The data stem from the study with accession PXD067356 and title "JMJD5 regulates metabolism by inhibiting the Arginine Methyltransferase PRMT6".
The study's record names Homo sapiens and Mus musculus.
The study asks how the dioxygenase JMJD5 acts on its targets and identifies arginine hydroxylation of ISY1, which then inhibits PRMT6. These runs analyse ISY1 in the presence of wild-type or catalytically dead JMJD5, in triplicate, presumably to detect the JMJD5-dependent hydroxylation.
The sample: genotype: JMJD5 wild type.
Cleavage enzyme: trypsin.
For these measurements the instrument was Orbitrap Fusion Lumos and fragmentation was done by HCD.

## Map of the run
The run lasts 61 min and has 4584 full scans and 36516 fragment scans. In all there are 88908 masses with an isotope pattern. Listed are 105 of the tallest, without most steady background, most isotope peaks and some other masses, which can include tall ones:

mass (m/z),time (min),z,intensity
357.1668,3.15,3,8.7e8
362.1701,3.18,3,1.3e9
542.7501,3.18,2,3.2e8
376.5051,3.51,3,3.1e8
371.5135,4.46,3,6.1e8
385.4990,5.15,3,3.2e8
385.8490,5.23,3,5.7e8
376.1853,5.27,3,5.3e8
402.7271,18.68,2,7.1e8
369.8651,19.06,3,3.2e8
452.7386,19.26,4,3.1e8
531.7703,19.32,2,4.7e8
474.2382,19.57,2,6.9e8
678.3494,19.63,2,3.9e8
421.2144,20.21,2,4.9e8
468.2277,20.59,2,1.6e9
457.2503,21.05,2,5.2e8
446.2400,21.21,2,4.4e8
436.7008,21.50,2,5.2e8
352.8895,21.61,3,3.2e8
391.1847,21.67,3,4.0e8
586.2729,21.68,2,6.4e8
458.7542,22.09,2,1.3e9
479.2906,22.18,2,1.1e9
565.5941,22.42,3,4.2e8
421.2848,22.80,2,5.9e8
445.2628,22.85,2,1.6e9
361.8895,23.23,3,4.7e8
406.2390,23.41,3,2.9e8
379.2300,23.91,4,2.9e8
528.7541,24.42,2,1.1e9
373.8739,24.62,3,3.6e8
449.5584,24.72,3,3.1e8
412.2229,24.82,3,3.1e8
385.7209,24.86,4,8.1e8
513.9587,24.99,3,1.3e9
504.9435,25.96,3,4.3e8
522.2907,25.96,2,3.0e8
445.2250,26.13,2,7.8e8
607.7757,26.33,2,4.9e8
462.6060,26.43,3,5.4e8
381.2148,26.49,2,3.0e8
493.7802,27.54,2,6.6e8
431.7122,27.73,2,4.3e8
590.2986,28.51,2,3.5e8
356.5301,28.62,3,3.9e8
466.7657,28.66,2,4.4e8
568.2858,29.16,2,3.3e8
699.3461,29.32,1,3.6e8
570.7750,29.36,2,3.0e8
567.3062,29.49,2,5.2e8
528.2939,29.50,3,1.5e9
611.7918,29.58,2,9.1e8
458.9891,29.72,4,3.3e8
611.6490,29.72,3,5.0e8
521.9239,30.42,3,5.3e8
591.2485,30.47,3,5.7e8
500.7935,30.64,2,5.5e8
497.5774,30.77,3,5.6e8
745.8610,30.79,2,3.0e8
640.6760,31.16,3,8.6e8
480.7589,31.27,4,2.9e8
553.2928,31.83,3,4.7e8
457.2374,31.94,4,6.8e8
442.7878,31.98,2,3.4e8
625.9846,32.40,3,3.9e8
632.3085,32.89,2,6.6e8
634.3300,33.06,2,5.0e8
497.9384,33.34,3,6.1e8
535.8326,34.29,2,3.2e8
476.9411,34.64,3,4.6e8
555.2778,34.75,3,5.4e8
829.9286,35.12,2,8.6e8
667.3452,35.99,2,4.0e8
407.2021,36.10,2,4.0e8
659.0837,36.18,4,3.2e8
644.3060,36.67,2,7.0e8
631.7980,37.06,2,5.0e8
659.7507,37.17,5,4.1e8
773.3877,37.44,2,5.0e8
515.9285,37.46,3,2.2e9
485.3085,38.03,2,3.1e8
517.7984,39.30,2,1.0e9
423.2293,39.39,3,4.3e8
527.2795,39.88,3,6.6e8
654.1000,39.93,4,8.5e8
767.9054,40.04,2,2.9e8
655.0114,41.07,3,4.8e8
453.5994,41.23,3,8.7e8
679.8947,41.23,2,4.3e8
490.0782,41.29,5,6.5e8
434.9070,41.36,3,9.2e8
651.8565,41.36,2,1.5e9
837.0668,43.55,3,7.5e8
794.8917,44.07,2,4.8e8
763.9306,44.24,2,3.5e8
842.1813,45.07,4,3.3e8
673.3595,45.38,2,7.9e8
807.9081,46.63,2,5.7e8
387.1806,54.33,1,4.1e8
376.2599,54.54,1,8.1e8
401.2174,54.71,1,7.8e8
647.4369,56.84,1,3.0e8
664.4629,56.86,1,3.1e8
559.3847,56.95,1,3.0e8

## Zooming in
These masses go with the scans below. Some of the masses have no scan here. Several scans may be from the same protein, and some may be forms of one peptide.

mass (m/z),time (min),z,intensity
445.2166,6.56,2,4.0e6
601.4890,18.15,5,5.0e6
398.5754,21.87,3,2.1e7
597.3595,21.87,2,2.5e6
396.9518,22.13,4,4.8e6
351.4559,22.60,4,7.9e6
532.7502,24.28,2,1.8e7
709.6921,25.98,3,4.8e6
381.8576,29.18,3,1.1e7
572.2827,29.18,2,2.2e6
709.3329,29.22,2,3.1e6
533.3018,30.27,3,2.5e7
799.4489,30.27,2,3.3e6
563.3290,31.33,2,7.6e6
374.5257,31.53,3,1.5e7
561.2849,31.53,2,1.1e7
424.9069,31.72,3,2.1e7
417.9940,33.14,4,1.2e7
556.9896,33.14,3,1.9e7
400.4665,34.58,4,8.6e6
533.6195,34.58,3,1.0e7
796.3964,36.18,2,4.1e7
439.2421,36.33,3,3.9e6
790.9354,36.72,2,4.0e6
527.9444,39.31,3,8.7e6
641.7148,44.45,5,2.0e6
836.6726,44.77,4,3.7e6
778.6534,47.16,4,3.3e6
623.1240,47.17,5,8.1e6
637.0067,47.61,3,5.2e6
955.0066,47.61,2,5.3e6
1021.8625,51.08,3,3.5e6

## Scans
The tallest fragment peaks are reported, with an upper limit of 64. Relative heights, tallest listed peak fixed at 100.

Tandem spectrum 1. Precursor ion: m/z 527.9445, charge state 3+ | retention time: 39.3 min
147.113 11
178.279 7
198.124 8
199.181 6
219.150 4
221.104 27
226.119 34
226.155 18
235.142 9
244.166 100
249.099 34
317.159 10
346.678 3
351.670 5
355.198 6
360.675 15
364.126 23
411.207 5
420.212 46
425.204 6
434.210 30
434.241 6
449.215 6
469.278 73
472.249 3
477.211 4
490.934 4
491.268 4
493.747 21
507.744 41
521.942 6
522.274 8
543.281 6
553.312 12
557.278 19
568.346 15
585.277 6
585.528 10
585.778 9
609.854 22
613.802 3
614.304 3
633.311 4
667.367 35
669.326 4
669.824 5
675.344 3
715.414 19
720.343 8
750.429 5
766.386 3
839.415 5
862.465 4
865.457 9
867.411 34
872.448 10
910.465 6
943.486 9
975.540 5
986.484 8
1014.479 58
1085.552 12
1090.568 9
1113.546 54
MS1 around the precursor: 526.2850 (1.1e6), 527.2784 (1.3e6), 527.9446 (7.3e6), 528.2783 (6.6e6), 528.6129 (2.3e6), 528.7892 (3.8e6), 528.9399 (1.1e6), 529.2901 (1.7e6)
Proposed peptide: [Gln->pyro-Glu]-QHDIRSFFVPQPK (confident)
From: DNA annealing helicase and endonuclease ZRANB3 (ZRANB3, Q5FWF4)
Annotated peaks:
y1 147.113
int PQ-CO 198.124
a2 221.104
int PQ 226.119
y2-H2O 226.155
y4^2 235.142
y2 244.166
b2 249.099
b5^2 317.159
b6-H2O^2 351.670
y3-NH3 355.198
b6^2 360.675
b3 364.126
b7-H2O^2 425.204
b7^2 434.210
a4 449.215
y4 469.278
int DIRS 472.249
b4 477.211
y12^3 490.934
int FFVP 491.268
b8^2 507.744
prec-H2O^3 521.942
prec-NH3^3 522.274
y9^2 553.312
b9^2 557.278
y5 568.346
y10^2 609.854
b5 633.311
y11^2 667.367
y6 715.414
b6 720.343
a7 839.415
b7 867.411
a8 986.484
b8 1014.479
a9 1085.552
b9 1113.546

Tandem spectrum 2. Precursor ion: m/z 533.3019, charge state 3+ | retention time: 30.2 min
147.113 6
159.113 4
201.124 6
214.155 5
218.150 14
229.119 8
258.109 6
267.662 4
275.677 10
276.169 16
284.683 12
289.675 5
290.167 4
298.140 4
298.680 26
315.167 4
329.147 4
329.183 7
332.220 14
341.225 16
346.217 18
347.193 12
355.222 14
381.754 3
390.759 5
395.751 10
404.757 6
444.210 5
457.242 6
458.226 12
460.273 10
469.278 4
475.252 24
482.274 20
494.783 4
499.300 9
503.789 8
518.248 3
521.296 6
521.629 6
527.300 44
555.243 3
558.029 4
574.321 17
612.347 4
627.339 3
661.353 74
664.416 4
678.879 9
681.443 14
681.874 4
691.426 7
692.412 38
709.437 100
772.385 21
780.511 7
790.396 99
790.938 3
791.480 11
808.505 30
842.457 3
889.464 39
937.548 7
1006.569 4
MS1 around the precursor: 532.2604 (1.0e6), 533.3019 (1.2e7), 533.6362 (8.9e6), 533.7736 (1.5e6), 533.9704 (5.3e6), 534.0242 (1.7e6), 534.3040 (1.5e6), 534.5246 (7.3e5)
Proposed peptide: QIRTPLVESVQEAK (confident)
From: DNA annealing helicase and endonuclease ZRANB3 (ZRANB3, Q5FWF4)
Annotated peaks:
y1 147.113
y2-NH3 201.124
a2 214.155
y2 218.150
int VE 229.119
int QE 258.109
b5-H2O^2 289.675
b5-NH3^2 290.167
b5^2 298.680
int SVQ 315.167
int QEA 329.147
y3-H2O 329.183
b6-H2O^2 346.217
y3 347.193
b6^2 355.222
b7-H2O^2 395.751
b7^2 404.757
int ESVQ 444.210
y4-H2O 457.242
y4-NH3 458.226
b8-H2O^2 460.273
b8^2 469.278
y4 475.252
b4-NH3 482.274
b4 499.300
b9-H2O^2 503.789
prec-H2O^3 527.300
y5 574.321
y6 661.353
y12^2 678.879
a6 681.443
b12-H2O^2 681.874
b6-H2O 691.426
b6-NH3 692.412
b6 709.437
y7-H2O 772.385
a7 780.511
y7 790.396
b7-NH3 791.480
b7 808.505
y8 889.464
b8 937.548
b9-H2O 1006.569

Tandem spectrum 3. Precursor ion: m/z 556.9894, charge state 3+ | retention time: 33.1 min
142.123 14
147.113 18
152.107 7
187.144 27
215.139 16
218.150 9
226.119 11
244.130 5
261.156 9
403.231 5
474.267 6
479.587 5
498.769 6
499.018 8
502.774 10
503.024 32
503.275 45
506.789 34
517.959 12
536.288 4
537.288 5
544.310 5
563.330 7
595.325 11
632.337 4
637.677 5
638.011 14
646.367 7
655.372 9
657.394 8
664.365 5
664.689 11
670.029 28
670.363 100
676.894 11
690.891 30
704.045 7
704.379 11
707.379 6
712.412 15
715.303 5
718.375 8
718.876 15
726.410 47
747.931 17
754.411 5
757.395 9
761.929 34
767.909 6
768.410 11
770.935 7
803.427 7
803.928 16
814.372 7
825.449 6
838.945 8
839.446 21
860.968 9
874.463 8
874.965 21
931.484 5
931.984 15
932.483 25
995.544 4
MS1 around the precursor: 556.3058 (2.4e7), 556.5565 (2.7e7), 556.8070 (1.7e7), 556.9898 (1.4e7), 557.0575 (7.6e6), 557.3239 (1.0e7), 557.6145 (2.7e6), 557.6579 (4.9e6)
Proposed peptide: VRQRIPFDLPSAAAK (fairly confident)
From: DNA annealing helicase and endonuclease ZRANB3 (ZRANB3, Q5FWF4)
Annotated peaks:
y1 147.113
y2 218.150
b8^2 506.789
y6 544.310
b9^2 563.330
b11-H2O^2 646.367
b11^2 655.372
y7 657.394
b12^2 690.891
b13^2 726.410
y8-H2O 754.411
b14^2 761.929
b8-NH3 995.544

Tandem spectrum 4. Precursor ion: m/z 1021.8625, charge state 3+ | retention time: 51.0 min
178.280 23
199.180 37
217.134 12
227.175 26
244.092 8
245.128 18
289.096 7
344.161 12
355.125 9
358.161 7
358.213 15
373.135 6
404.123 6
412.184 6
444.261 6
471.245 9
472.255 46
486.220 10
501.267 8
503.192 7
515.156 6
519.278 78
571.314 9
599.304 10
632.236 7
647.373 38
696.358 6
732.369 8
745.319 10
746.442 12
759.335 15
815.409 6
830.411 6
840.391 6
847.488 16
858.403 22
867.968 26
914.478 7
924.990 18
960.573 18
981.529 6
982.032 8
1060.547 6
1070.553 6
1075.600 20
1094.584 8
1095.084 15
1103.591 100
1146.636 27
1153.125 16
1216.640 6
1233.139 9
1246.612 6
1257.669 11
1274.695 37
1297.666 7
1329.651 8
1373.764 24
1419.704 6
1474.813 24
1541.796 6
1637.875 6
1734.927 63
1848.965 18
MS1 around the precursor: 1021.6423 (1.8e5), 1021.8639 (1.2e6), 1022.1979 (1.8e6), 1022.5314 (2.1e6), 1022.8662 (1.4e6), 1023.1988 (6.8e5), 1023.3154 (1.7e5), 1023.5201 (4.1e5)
Proposed peptide: LLEDGAC[Carbamidomethyl]VPFLNPYTVQADLTVKPSTSK (confident)
From: DNA annealing helicase and endonuclease ZRANB3 (ZRANB3, Q5FWF4)
Annotated peaks:
a2 199.180
int PF-CO 217.134
b2 227.175
int DGA 244.092
int PF 245.128
int GAC[Carbamidomethyl] 289.096
int LED 358.161
int PFL 358.213
int EDGA 373.135
int DGAC[Carbamidomethyl] 404.123
b4 471.245
int PFLN 472.255
y5-H2O 501.267
y5 519.278
b6 599.304
y6 647.373
int PFLNPY 732.369
y7 746.442
b7 759.335
a8 830.411
b8-H2O 840.391
y8 847.488
b8 858.403
y16^2 867.968
y17^2 924.990
y9 960.573
y18^2 981.529
y18^2 M+1 982.032
y10 1075.600
y20-H2O^2 1094.584
y20-NH3^2 1095.084
y20^2 1103.591
y11 1146.636
y21^2 1153.125
y22^2 1233.139
y12-NH3 1257.669
y12 1274.695
b12 1329.651
y13 1373.764
y14 1474.813
y15 1637.875
y16 1734.927
y17 1848.965

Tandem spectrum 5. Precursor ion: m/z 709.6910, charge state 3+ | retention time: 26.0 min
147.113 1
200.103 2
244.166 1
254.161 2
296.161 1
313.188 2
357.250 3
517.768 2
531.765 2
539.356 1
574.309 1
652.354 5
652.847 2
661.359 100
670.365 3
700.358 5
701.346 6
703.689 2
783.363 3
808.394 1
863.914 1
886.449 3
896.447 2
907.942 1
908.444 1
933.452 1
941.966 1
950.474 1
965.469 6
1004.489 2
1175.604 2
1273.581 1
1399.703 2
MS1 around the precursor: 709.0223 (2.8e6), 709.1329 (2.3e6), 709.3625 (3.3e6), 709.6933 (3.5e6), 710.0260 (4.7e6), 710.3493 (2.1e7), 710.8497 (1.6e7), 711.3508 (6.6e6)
Proposed peptide: QALAQSEPGQLADSKEETPK (fairly confident)
From: DNA annealing helicase and endonuclease ZRANB3 (ZRANB3, Q5FWF4)
Annotated peaks:
y1 147.113
b2 200.103
y2 244.166
b3-NH3 296.161
b3 313.188
y13^2 700.358
prec-H2O^3 703.689
y15^2 808.394
y16-NH3^2 863.914
y17^2 907.942
y17^2 M+1 908.444
y8 933.452
y9 1004.489
y13 1399.703

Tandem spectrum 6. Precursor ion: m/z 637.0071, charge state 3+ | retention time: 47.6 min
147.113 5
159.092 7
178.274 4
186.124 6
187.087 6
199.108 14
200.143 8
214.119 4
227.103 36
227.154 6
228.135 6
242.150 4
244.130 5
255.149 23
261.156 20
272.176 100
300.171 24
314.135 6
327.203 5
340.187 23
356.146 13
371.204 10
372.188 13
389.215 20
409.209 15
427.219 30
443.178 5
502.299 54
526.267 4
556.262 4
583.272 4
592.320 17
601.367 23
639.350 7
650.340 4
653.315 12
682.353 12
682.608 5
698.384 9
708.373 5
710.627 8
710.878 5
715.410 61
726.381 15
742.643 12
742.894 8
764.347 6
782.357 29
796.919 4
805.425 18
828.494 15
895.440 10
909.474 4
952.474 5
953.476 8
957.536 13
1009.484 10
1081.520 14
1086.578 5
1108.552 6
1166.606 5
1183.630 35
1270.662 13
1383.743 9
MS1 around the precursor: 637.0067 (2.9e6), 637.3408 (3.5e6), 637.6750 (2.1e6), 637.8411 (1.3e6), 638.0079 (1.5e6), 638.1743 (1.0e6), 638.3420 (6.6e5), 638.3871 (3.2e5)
Proposed peptide: WIPELSPEEINVIQNK (confident)
From: DNA annealing helicase and endonuclease ZRANB3 (ZRANB3, Q5FWF4)
Annotated peaks:
y1 147.113
imm(W) 159.092
int NV-CO 186.124
int PE-CO 199.108
int NV 214.119
int PE 227.103
int IN 228.135
int IQ 242.150
y2-NH3 244.130
y2 261.156
a2 272.176
b2 300.171
int SPE 314.135
int INV 327.203
int IPE 340.187
int PEE 356.146
y3-H2O 371.204
y3-NH3 372.188
y3 389.215
int PELS 427.219
int SPEE 443.178
y4 502.299
b4 526.267
int PEEIN 583.272
y10^2 592.320
y5 601.367
b5 639.350
int PELSPE 653.315
y6-NH3 698.384
b6-H2O 708.373
y6 715.410
b6 726.381
y14-NH3^2 796.919
y14^2 805.425
y7 828.494
b8 952.474
y8 957.536
b9 1081.520
y9 1086.578
y10-NH3 1166.606
y10 1183.630
y11 1270.662
y12 1383.743

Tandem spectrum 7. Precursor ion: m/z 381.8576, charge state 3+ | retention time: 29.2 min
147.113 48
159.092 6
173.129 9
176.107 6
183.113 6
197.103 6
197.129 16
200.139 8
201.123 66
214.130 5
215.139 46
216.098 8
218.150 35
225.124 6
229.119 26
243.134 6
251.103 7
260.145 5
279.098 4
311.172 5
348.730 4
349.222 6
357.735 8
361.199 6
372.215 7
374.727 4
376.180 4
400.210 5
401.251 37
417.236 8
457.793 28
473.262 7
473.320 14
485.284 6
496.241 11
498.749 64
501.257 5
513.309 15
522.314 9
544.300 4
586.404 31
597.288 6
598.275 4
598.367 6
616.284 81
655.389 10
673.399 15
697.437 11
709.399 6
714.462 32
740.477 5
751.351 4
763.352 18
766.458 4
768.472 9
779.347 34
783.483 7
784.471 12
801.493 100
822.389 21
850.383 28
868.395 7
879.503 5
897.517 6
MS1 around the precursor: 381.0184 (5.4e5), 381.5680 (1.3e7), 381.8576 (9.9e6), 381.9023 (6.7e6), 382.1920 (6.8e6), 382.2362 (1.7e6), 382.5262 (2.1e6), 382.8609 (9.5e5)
Proposed peptide: FGRWTDYAK (confident)
From: DNA annealing helicase and endonuclease ZRANB3 (ZRANB3, Q5FWF4)
Annotated peaks:
y1 147.113
imm(W) 159.092
y2-H2O 200.139
y2-NH3 201.123
y2 218.150
b3 361.199
prec-NH3^3 376.180
int GRW 400.210
y4 496.241
y8^2 498.749
int GRWT 501.257
y5 597.288
b6 763.352
Probable co-eluting peptide: VELSQLRVAK, charge 3, m/z 381.57; its peaks: b2 229.119, y4 473.320, y5 586.404, y6 714.462, y7 801.493

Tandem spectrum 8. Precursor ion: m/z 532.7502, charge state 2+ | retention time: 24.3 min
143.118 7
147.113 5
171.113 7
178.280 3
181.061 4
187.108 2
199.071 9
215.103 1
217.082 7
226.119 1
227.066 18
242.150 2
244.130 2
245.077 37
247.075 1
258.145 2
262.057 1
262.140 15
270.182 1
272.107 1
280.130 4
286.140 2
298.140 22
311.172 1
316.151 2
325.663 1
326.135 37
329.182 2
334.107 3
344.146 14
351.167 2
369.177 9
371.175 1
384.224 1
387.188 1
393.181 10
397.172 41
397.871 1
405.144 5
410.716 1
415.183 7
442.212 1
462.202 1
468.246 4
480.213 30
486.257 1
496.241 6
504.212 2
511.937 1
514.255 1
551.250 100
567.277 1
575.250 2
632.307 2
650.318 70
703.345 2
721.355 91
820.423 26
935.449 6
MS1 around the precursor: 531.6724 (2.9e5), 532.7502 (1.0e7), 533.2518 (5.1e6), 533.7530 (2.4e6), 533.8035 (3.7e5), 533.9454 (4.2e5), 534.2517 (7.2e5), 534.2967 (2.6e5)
Proposed peptide: EDVAVASMDK (confident)
From: DNA annealing helicase and endonuclease ZRANB3 (ZRANB3, Q5FWF4)
Annotated peaks:
int VA-CO 143.118
y1 147.113
int VA 171.113
int DV-CO 187.108
int DV 215.103
a2 217.082
b2-H2O 227.066
int AVA 242.150
y2-H2O 244.130
b2 245.077
int MD 247.075
int VAS 258.145
y2 262.140
int VAV 270.182
int DVA 286.140
a3 316.151
y6^2 325.663
b3-H2O 326.135
int AVAS 329.182
int SMD 334.107
b3 344.146
a4 387.188
y3 393.181
b4-H2O 397.172
int ASMD 405.144
y8^2 410.716
b4 415.183
y4-H2O 462.202
y4 480.213
a5 486.257
b5-H2O 496.241
b5 514.255
y5 551.250
b6-H2O 567.277
y6-H2O 632.307
y6 650.318
y7-H2O 703.345
y7 721.355
y8 820.423
y9 935.449

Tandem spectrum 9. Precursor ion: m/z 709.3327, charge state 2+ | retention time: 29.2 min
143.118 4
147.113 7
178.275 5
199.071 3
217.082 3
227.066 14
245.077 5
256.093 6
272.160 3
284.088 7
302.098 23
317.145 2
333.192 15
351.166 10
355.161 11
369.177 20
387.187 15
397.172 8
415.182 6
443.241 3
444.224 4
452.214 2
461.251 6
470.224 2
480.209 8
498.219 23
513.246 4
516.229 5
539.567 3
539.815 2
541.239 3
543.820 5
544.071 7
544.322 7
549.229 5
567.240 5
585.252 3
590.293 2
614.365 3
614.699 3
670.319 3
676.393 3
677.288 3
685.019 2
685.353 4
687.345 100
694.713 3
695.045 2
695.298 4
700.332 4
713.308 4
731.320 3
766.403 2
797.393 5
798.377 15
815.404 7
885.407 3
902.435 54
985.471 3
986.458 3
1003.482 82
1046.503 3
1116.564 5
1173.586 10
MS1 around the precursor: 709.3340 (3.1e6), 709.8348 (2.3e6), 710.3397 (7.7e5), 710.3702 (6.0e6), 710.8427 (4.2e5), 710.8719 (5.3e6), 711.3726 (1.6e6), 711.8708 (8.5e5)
Proposed peptide: EDGLTSQPEQWK (confident)
From: a variant or close relative of DNA annealing helicase and endonuclease ZRANB3 (ZRANB3, Q5FWF4)
Annotated peaks:
y1 147.113
a2 217.082
b2-H2O 227.066
b2 245.077
int GLT 272.160
b3-H2O 284.088
b3 302.098
int TSQ 317.145
y2 333.192
int QPE 355.161
a4 387.187
b4-H2O 397.172
b4 415.182
y3-H2O 443.241
y3-NH3 444.224
y3 461.251
b5-H2O 498.219
b5 516.229
int PEQW 541.239
b6-H2O 585.252
y4 590.293
y5-NH3 670.319
y5 687.345
prec-H2O^2 700.332
b7-H2O 713.308
b7 731.320
y6-H2O 797.393
y6-NH3 798.377
y6 815.404
y7-NH3 885.407
y7 902.435
y8-H2O 985.471
y8-NH3 986.458
y8 1003.482
y9 1116.564
y10 1173.586

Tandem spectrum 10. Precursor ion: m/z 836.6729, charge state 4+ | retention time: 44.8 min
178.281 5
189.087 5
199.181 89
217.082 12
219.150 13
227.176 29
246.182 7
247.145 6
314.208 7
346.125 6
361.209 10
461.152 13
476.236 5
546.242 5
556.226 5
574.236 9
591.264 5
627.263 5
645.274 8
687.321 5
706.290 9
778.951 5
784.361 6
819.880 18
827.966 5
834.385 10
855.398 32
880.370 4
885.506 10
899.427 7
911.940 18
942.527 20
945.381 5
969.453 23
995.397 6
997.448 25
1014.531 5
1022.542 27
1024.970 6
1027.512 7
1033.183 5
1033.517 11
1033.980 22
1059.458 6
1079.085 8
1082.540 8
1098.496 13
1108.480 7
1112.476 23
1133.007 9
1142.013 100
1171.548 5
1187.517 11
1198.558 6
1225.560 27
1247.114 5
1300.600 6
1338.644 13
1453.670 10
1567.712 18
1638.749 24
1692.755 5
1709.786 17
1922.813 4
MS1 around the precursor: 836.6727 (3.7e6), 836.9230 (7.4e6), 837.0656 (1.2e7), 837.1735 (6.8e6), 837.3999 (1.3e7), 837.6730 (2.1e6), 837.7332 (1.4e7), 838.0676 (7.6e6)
Proposed peptide: VFETEHGVC[Carbamidomethyl]QLC[Carbamidomethyl]NVNAQELFLRLRDAPK (fairly confident)
From: DNA annealing helicase and endonuclease ZRANB3 (ZRANB3, Q5FWF4)
Annotated peaks:
a2 219.150
b2 247.145
y13^2 778.951
y15^2 885.506
b8 899.427
y16^2 942.527
y17^2 1022.542
y26^3 1033.183
y26^3 M+1 1033.517
b9 1059.458
y18^2 1079.085
b10 1187.517
b11 1300.600

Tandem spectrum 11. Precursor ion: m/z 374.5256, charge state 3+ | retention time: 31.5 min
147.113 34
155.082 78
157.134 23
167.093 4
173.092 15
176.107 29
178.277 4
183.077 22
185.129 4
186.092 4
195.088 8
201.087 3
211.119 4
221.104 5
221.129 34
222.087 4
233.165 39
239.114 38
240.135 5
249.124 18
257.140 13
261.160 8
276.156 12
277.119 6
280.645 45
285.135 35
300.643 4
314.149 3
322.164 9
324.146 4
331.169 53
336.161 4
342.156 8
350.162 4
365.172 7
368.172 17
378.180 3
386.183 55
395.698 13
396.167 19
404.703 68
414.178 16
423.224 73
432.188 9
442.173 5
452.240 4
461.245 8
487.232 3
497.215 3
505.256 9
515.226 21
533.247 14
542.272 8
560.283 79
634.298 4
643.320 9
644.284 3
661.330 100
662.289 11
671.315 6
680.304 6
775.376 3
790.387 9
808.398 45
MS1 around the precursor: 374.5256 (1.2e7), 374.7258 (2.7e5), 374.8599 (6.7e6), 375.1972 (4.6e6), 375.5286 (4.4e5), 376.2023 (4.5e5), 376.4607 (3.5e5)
Proposed peptide: EALFTHFEK (confident)
From: DNA annealing helicase and endonuclease ZRANB3 (ZRANB3, Q5FWF4)
Annotated peaks:
y1 147.113
int AL-CO 157.134
a2 173.092
b2-H2O 183.077
int AL 185.129
b2 201.087
int TH-CO 211.119
int TH-H2O 221.104
int FT-CO 221.129
int LF-CO 233.165
int TH 239.114
int FT 249.124
int HF-CO 257.140
int LF 261.160
y2 276.156
int FE 277.119
y4^2 280.645
int HF 285.135
y5-H2O^2 322.164
y5^2 331.169
int FTH-H2O 368.172
int FTH 386.183
y6-H2O^2 395.698
int HFE-H2O 396.167
y6^2 404.703
int HFE 414.178
y3 423.224
y7-H2O^2 452.240
int THFE 515.226
int FTHF 533.247
y4-H2O 542.272
y4 560.283
y5-H2O 643.320
y5 661.330
y6-H2O 790.387
y6 808.398

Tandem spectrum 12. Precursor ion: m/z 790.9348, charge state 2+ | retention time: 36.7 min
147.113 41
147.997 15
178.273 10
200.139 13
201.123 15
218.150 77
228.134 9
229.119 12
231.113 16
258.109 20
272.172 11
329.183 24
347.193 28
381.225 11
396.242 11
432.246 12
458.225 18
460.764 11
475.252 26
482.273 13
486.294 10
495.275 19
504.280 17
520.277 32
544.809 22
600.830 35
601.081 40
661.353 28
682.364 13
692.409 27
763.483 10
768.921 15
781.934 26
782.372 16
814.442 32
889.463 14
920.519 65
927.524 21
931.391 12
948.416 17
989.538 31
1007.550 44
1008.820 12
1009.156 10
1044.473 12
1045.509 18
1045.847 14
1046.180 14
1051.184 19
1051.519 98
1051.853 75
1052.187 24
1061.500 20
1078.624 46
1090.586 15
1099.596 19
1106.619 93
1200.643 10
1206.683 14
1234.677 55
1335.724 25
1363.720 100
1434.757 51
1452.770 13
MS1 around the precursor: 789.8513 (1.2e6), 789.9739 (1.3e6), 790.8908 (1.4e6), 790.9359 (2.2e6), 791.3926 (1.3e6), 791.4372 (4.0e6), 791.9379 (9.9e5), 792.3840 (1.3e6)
Compared with scan 2, the neutral mass is about 17.03 Da lighter. Recurring here: that scan's y1, y2, y3, y4, y6 and y8. Shifted by that mass, divided by the ion's charge: that scan's b4 to 482.273, b6 to 692.409, b7^2 to 396.242, b8 to 920.519, b8^2 to 460.764.
Proposed peptide: [Gln->pyro-Glu]-QIRTPLVESVQEAK (confident)
From: DNA annealing helicase and endonuclease ZRANB3 (ZRANB3, Q5FWF4)
Annotated peaks:
y1 147.113
y2-H2O 200.139
y2-NH3 201.123
y2 218.150
int VQ 228.134
int VE 229.119
int QE 258.109
y3-H2O 329.183
y3 347.193
b3 381.225
b7^2 396.242
y4-NH3 458.225
b8^2 460.764
y4 475.252
b4 482.273
b9-H2O^2 495.275
b9^2 504.280
b10-H2O^2 544.809
y11^2 600.830
y6 661.353
b12^2 682.364
b6 692.409
prec-H2O^2 781.934
y8 889.463
b8 920.519
b9-H2O 989.538
b9 1007.550
a10 1078.624
y10 1099.596
b10 1106.619
y11 1200.643
a11 1206.683
b11 1234.677
a12 1335.724
b12 1363.720
b13 1434.757

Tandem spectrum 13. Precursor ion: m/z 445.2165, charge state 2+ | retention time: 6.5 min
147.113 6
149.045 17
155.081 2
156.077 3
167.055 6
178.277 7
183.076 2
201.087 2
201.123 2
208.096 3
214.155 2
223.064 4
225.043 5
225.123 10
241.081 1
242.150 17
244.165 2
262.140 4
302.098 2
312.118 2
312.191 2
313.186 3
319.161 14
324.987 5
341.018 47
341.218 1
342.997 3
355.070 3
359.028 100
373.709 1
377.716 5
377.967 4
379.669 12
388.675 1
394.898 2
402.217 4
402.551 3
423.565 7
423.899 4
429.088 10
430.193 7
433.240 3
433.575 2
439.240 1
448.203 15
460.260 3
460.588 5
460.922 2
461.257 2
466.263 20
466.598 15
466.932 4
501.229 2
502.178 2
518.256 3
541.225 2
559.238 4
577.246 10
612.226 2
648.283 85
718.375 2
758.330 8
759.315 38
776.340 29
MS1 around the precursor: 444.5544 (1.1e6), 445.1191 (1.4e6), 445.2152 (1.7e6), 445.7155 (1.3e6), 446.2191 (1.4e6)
Proposed peptide: IQAEEGDK (confident)
From: DNA annealing helicase and endonuclease ZRANB3 (ZRANB3, Q5FWF4)
Annotated peaks:
y1 147.113
int AE-H2O 183.076
int AE 201.087
a2 214.155
b2-NH3 225.123
b2 242.150
y2 262.140
int EGD 302.098
b3 313.186
y3 319.161
y7-H2O^2 379.669
y7^2 388.675
y4-H2O 430.193
y4 448.203
y5-H2O 559.238
y5 577.246
y6 648.283
y7-H2O 758.330
y7-NH3 759.315
y7 776.340

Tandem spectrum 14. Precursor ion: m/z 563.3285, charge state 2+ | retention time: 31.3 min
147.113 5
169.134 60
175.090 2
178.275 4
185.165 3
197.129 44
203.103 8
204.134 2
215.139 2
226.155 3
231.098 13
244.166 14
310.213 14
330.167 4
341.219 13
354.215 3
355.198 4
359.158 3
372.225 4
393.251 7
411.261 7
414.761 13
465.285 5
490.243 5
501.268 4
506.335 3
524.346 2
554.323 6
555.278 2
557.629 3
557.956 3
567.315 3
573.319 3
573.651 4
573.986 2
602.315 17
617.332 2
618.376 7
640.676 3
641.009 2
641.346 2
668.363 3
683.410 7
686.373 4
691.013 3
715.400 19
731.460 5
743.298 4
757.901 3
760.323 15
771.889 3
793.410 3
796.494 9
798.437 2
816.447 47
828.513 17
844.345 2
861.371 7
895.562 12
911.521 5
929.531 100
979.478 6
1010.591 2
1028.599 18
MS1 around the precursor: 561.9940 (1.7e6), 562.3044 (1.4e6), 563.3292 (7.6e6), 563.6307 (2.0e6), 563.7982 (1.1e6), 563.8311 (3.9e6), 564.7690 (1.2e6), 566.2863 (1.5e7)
Proposed peptide: PVLTLTEQPK (fairly confident)
Annotated peaks:
y1 147.113
a2 169.134
b2 197.129
int LT 215.139
y2-H2O 226.155
y2 244.166
b3 310.213
y3-H2O 354.215
y3-NH3 355.198
int TEQ 359.158
y3 372.225
b4-H2O 393.251
b4 411.261
y4 501.268
b5-H2O 506.335
b5 524.346
prec-H2O^2 554.323
y5 602.315
y6 715.400
y7-H2O 798.437
y7 816.447
y8-H2O 911.521
y8 929.531
y9-H2O 1010.591
y9 1028.599
Probable co-eluting peptide: TEVLTQLPPK, charge 2, m/z 563.33; its peaks: b2 231.098, b3 330.167, y3 341.219, y6 683.410, y7 796.494, y8 895.562

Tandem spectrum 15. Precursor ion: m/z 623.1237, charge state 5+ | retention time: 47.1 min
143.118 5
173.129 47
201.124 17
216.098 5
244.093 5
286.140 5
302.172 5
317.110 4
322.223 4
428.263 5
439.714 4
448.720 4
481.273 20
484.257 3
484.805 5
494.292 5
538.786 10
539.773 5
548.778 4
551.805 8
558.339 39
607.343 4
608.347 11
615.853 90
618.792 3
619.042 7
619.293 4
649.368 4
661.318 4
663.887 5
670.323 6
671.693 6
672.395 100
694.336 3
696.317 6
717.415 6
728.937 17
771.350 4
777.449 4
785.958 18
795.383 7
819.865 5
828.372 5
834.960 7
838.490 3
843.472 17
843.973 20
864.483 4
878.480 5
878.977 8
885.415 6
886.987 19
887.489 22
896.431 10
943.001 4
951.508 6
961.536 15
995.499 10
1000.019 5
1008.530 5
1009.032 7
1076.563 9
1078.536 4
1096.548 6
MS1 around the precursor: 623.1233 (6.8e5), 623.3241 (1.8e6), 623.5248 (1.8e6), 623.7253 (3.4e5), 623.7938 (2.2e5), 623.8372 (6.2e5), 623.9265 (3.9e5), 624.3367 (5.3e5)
Proposed peptide: SLTPHISC[Carbamidomethyl]VTNESDNLLDFLPDRLRAK (confident)
From: DNA annealing helicase and endonuclease ZRANB3 (ZRANB3, Q5FWF4)
Annotated peaks:
a2 173.129
b2 201.124
int TN 216.098
int NE 244.093
b3 302.172
int SDN 317.110
y5^2 322.223
y7^2 428.263
b8-H2O^2 439.714
b8^2 448.720
y8^2 484.805
b10-H2O^2 539.773
b10^2 548.778
y9^2 558.339
y10-NH3^2 607.343
y10^2 615.853
b6 649.368
b12-H2O^2 661.318
y11-NH3^2 663.887
b12^2 670.323
y11^2 672.395
int PHISC[Carbamidomethyl]V 694.336
y12^2 728.937
b14^2 771.350
y13-NH3^2 777.449
y13^2 785.958
b15-NH3^2 819.865
b15^2 828.372
y14-NH3^2 834.960
y7-NH3 838.490
y14^2 843.472
y14^2 M+1 843.973
y15-NH3^2 878.480
y15-NH3^2 M+1 878.977
y15^2 886.987
y15^2 M+1 887.489
b8 896.431
y16-NH3^2 943.001
y16^2 951.508
b9 995.499
y17-NH3^2 1000.019
y17^2 1008.530
y17^2 M+1 1009.032
b10-H2O 1078.536
b10 1096.548

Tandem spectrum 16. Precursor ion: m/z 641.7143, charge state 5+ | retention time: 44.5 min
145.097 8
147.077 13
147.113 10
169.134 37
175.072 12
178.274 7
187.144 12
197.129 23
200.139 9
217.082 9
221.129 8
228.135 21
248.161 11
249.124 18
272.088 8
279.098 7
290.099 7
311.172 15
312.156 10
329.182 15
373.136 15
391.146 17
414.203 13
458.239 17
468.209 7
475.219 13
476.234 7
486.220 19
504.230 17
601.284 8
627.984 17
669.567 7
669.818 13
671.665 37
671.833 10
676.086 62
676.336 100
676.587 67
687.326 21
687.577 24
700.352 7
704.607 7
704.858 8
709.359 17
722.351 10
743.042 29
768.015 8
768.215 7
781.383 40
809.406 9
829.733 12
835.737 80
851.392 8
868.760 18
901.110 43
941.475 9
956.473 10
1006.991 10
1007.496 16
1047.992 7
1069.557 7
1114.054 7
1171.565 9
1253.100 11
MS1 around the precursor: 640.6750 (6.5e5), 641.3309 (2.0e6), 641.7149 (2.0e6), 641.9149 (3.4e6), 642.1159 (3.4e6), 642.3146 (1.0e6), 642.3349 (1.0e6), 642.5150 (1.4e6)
Proposed peptide: SSDTLPVYDTLMFC[Carbamidomethyl]ASRNTDRIHIYTK (confident)
From: DNA annealing helicase and endonuclease ZRANB3 (ZRANB3, Q5FWF4)
Annotated peaks:
a2 147.077
y1 147.113
int PV-CO 169.134
b2 175.072
int PV 197.129
int DT 217.082
y5^3 221.129
y2 248.161
b3-H2O 272.088
int YD 279.098
b3 290.099
b4-H2O 373.136
b4 391.146
int PVYD 475.219
a5 476.234
b5-H2O 486.220
b5 504.230
b6 601.284
y15^3 627.984
y16^3 671.665
b7 700.352
y17^3 709.359
y18^3 743.042
y19^3 781.383
y20^3 835.737
y21^3 868.760
y22^3 901.110
y15^2 941.475
y16^2 1006.991
y16^2 M+1 1007.496
y18^2 1114.054
y19^2 1171.565
y20^2 1253.100

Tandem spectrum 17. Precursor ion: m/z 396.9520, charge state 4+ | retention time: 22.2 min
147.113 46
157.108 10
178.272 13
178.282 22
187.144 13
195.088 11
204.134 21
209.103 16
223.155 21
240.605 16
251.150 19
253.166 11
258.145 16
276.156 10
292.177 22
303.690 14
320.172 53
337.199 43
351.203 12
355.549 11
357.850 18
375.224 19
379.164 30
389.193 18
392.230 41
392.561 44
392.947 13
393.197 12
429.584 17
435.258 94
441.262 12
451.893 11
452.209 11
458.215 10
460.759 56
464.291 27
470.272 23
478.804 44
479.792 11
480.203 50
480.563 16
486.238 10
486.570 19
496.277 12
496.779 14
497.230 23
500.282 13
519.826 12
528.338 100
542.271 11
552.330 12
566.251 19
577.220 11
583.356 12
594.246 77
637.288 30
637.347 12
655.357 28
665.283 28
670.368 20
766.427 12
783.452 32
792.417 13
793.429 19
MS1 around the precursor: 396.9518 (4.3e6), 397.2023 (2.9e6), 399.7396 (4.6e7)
Proposed peptide: RYC[Carbamidomethyl]NAHIRYFGK (confident)
From: DNA annealing helicase and endonuclease ZRANB3 (ZRANB3, Q5FWF4)
Annotated peaks:
y1 147.113
y2 204.134
b3^2 240.605
a2 292.177
b2 320.172
y3 351.203
b8^3 357.850
y6^2 392.230
a3 452.209
b7^2 458.215
y7^2 460.759
b3 480.203
y8^2 496.277
y8^2 M+1 496.779
a4 566.251
b4-NH3 577.220
b4 594.246
a5 637.288
b5 665.283
y5 670.368
y6-NH3 766.427
y6 783.452

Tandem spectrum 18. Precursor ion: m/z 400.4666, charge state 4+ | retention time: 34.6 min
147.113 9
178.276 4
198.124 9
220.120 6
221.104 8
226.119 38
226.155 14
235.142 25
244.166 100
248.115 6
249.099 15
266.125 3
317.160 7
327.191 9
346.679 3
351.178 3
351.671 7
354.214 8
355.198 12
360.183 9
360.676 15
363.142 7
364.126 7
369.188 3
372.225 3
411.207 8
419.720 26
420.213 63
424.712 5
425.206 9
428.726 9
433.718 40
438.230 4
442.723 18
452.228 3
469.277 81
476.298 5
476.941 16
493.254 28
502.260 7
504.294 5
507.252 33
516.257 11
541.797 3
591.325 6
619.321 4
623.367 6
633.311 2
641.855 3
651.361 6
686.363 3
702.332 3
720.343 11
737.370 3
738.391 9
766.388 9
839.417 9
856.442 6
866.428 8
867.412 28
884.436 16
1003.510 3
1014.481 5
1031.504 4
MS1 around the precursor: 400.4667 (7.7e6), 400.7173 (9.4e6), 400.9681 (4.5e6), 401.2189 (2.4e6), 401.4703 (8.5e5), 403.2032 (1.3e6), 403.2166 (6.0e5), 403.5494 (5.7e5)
Compared with scan 1, this peptide measures about 17.03 Da heavier. Shared peaks include scan 1's y1, y2, y4 and y4^2. Shifted by that mass, divided by the ion's charge: that scan's b2 to 266.125, b6 to 737.370, b6^2 to 369.188, b7 to 884.436, b7^2 to 442.723.
Proposed peptide: QHDIRSFFVPQPK (confident)
From: DNA annealing helicase and endonuclease ZRANB3 (ZRANB3, Q5FWF4)
Annotated peaks:
y1 147.113
int PQ-CO 198.124
int PQ 226.119
y2-H2O 226.155
y4^2 235.142
y2 244.166
b2-H2O 248.115
b2-NH3 249.099
b2 266.125
b5-NH3^2 317.160
y3-H2O 354.214
y3-NH3 355.198
b6-H2O^2 360.183
b6-NH3^2 360.676
b3-H2O 363.142
b3-NH3 364.126
b6^2 369.188
y3 372.225
b7-H2O^2 433.718
b7^2 442.723
y4 469.277
int IRSF 504.294
b8-H2O^2 507.252
b8^2 516.257
b5-NH3 633.311
b6-NH3 720.343
b6 737.370
a7 856.442
b7-H2O 866.428
b7-NH3 867.412
b7 884.436
a8 1003.510
b8-NH3 1014.481
b8 1031.504

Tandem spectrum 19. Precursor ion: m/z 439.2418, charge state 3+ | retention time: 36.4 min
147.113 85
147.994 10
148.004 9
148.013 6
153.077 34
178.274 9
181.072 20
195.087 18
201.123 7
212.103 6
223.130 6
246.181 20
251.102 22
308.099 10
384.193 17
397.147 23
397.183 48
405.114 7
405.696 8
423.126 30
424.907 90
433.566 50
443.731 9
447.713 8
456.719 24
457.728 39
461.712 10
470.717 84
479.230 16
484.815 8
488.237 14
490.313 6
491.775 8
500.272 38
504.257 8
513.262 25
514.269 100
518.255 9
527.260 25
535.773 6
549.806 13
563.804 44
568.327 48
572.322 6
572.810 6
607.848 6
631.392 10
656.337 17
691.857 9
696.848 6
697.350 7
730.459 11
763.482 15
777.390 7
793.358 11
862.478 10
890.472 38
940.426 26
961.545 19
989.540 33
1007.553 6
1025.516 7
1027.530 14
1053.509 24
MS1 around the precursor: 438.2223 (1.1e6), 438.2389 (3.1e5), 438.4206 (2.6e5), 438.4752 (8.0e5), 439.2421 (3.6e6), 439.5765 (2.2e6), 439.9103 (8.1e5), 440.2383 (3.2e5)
Proposed peptide: [Carbamyl]-HGSDITRFLVK (fairly confident)
From: DNA annealing helicase and endonuclease ZRANB3 (ZRANB3, Q5FWF4)
Annotated peaks:
y1 147.113
a1 153.077
b1 181.072
y2 246.181
b7-NH3^2 397.183
b7^2 405.696
prec-NH3^3 433.566
b8-NH3^2 470.717
b8^2 479.230
b9-NH3^2 527.260
b9^2 535.773
y10^2 568.327
y6 763.482
b7-NH3 793.358
b8-NH3 940.426
b9-NH3 1053.509

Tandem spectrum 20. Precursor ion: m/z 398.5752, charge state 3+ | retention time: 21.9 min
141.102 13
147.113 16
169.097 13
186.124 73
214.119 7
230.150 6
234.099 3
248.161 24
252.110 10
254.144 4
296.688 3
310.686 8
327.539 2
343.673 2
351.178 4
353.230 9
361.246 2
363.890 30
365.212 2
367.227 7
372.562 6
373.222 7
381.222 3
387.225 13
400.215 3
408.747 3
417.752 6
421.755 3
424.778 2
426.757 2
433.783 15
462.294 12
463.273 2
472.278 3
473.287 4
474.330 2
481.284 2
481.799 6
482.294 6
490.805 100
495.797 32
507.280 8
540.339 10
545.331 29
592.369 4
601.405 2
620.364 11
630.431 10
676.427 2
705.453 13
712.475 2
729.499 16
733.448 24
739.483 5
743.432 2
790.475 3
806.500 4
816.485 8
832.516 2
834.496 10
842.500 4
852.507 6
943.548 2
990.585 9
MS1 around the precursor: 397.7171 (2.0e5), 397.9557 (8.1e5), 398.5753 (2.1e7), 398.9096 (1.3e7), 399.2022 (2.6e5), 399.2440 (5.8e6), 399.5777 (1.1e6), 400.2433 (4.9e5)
Proposed peptide: NVGGHVRLITK (confident)
From: DNA annealing helicase and endonuclease ZRANB3 (ZRANB3, Q5FWF4)
Annotated peaks:
y1 147.113
a2 186.124
b2 214.119
y2-H2O 230.150
y2 248.161
int GGH 252.110
y9^3 327.539
int VGGH 351.178
y3 361.246
y7-H2O^2 424.778
y7^2 433.783
y8^2 462.294
y4 474.330
y9-H2O^2 481.799
y9-NH3^2 482.294
y9^2 490.805
y10^2 540.339
y5 630.431
y6-NH3 712.475
y6 729.499

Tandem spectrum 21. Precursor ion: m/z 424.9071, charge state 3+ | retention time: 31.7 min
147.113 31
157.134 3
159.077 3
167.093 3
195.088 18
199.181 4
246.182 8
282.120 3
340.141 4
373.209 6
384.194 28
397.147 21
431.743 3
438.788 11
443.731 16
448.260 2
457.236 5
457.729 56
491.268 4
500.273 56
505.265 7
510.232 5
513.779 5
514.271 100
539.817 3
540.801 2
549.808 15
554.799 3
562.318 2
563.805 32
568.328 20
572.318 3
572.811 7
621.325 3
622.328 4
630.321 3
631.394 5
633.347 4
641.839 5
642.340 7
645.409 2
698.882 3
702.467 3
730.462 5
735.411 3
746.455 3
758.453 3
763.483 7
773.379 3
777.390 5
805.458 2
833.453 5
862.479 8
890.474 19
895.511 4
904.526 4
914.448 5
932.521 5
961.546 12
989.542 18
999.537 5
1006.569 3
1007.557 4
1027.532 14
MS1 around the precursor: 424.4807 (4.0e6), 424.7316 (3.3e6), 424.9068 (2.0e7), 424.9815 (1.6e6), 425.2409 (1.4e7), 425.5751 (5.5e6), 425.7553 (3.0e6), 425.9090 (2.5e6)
Relative to scan 19, this peptide measures about 43.00 Da lighter. Recurring here: that scan's y1, y2, y6 and y10^2. Moved by the same mass, divided by the ion's charge: scan 19's b7^2 to 384.194, b8^2 to 457.729, b9^2 to 514.271.
Proposed peptide: HGSDITRFLVK (confident)
From: DNA annealing helicase and endonuclease ZRANB3 (ZRANB3, Q5FWF4)
Annotated peaks:
y1 147.113
a2 167.093
b2 195.088
y2 246.182
b3 282.120
b7^2 384.194
b4 397.147
y7^2 438.788
b8^2 457.729
b9-H2O^2 505.265
b5 510.232
b9^2 514.271
y9^2 539.817
b10-H2O^2 554.799
b10^2 563.805
y10^2 568.328
y5-NH3 645.409
y6-NH3 746.455
y6 763.483
b8 914.448
a9 999.537
b9 1027.532

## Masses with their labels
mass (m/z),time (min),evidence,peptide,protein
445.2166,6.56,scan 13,IQAEEGDK,ZRANB3
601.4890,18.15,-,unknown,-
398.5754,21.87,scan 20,NVGGHVRLITK,ZRANB3
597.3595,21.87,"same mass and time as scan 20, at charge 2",NVGGHVRLITK,ZRANB3
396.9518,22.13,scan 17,RYC[Carbamidomethyl]NAHIRYFGK,ZRANB3
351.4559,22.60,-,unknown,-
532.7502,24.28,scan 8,EDVAVASMDK,ZRANB3
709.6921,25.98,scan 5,QALAQSEPGQLADSKEETPK,ZRANB3
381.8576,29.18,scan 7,FGRWTDYAK,ZRANB3
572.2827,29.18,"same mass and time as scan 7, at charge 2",FGRWTDYAK,ZRANB3
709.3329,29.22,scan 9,EDGLTSQPEQWK,a variant or close relative of ZRANB3
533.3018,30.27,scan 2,QIRTPLVESVQEAK,ZRANB3
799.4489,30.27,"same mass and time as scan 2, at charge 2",QIRTPLVESVQEAK,ZRANB3
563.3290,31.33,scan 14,PVLTLTEQPK,-
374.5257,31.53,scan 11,EALFTHFEK,ZRANB3
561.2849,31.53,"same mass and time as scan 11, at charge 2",EALFTHFEK,ZRANB3
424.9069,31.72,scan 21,HGSDITRFLVK,ZRANB3
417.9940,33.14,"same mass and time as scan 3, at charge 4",VRQRIPFDLPSAAAK,ZRANB3
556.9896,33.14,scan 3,VRQRIPFDLPSAAAK,ZRANB3
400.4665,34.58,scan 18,QHDIRSFFVPQPK,ZRANB3
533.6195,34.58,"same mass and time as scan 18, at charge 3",QHDIRSFFVPQPK,ZRANB3
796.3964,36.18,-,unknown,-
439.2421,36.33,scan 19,[Carbamyl]-HGSDITRFLVK,ZRANB3
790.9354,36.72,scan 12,[Gln->pyro-Glu]-QIRTPLVESVQEAK,ZRANB3
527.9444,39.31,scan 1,[Gln->pyro-Glu]-QHDIRSFFVPQPK,ZRANB3
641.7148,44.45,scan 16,SSDTLPVYDTLMFC[Carbamidomethyl]ASRNTDRIHIYTK,ZRANB3
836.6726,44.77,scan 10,VFETEHGVC[Carbamidomethyl]QLC[Carbamidomethyl]NVNAQELFLRLRDAPK,ZRANB3
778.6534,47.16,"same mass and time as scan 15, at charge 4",SLTPHISC[Carbamidomethyl]VTNESDNLLDFLPDRLRAK,ZRANB3
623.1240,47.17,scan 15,SLTPHISC[Carbamidomethyl]VTNESDNLLDFLPDRLRAK,ZRANB3
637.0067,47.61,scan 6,WIPELSPEEINVIQNK,ZRANB3
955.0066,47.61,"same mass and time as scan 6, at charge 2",WIPELSPEEINVIQNK,ZRANB3
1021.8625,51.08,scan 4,LLEDGAC[Carbamidomethyl]VPFLNPYTVQADLTVKPSTSK,ZRANB3

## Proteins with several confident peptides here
- Scans 1, 2, 3, 4, 5, 6, 7, 8, 9, 10, 11, 12, 13, 15, 16, 17, 18, 19, 20 and 21: 17 peptides of DNA annealing helicase and endonuclease ZRANB3 (ZRANB3, Q5FWF4) or of its close relatives.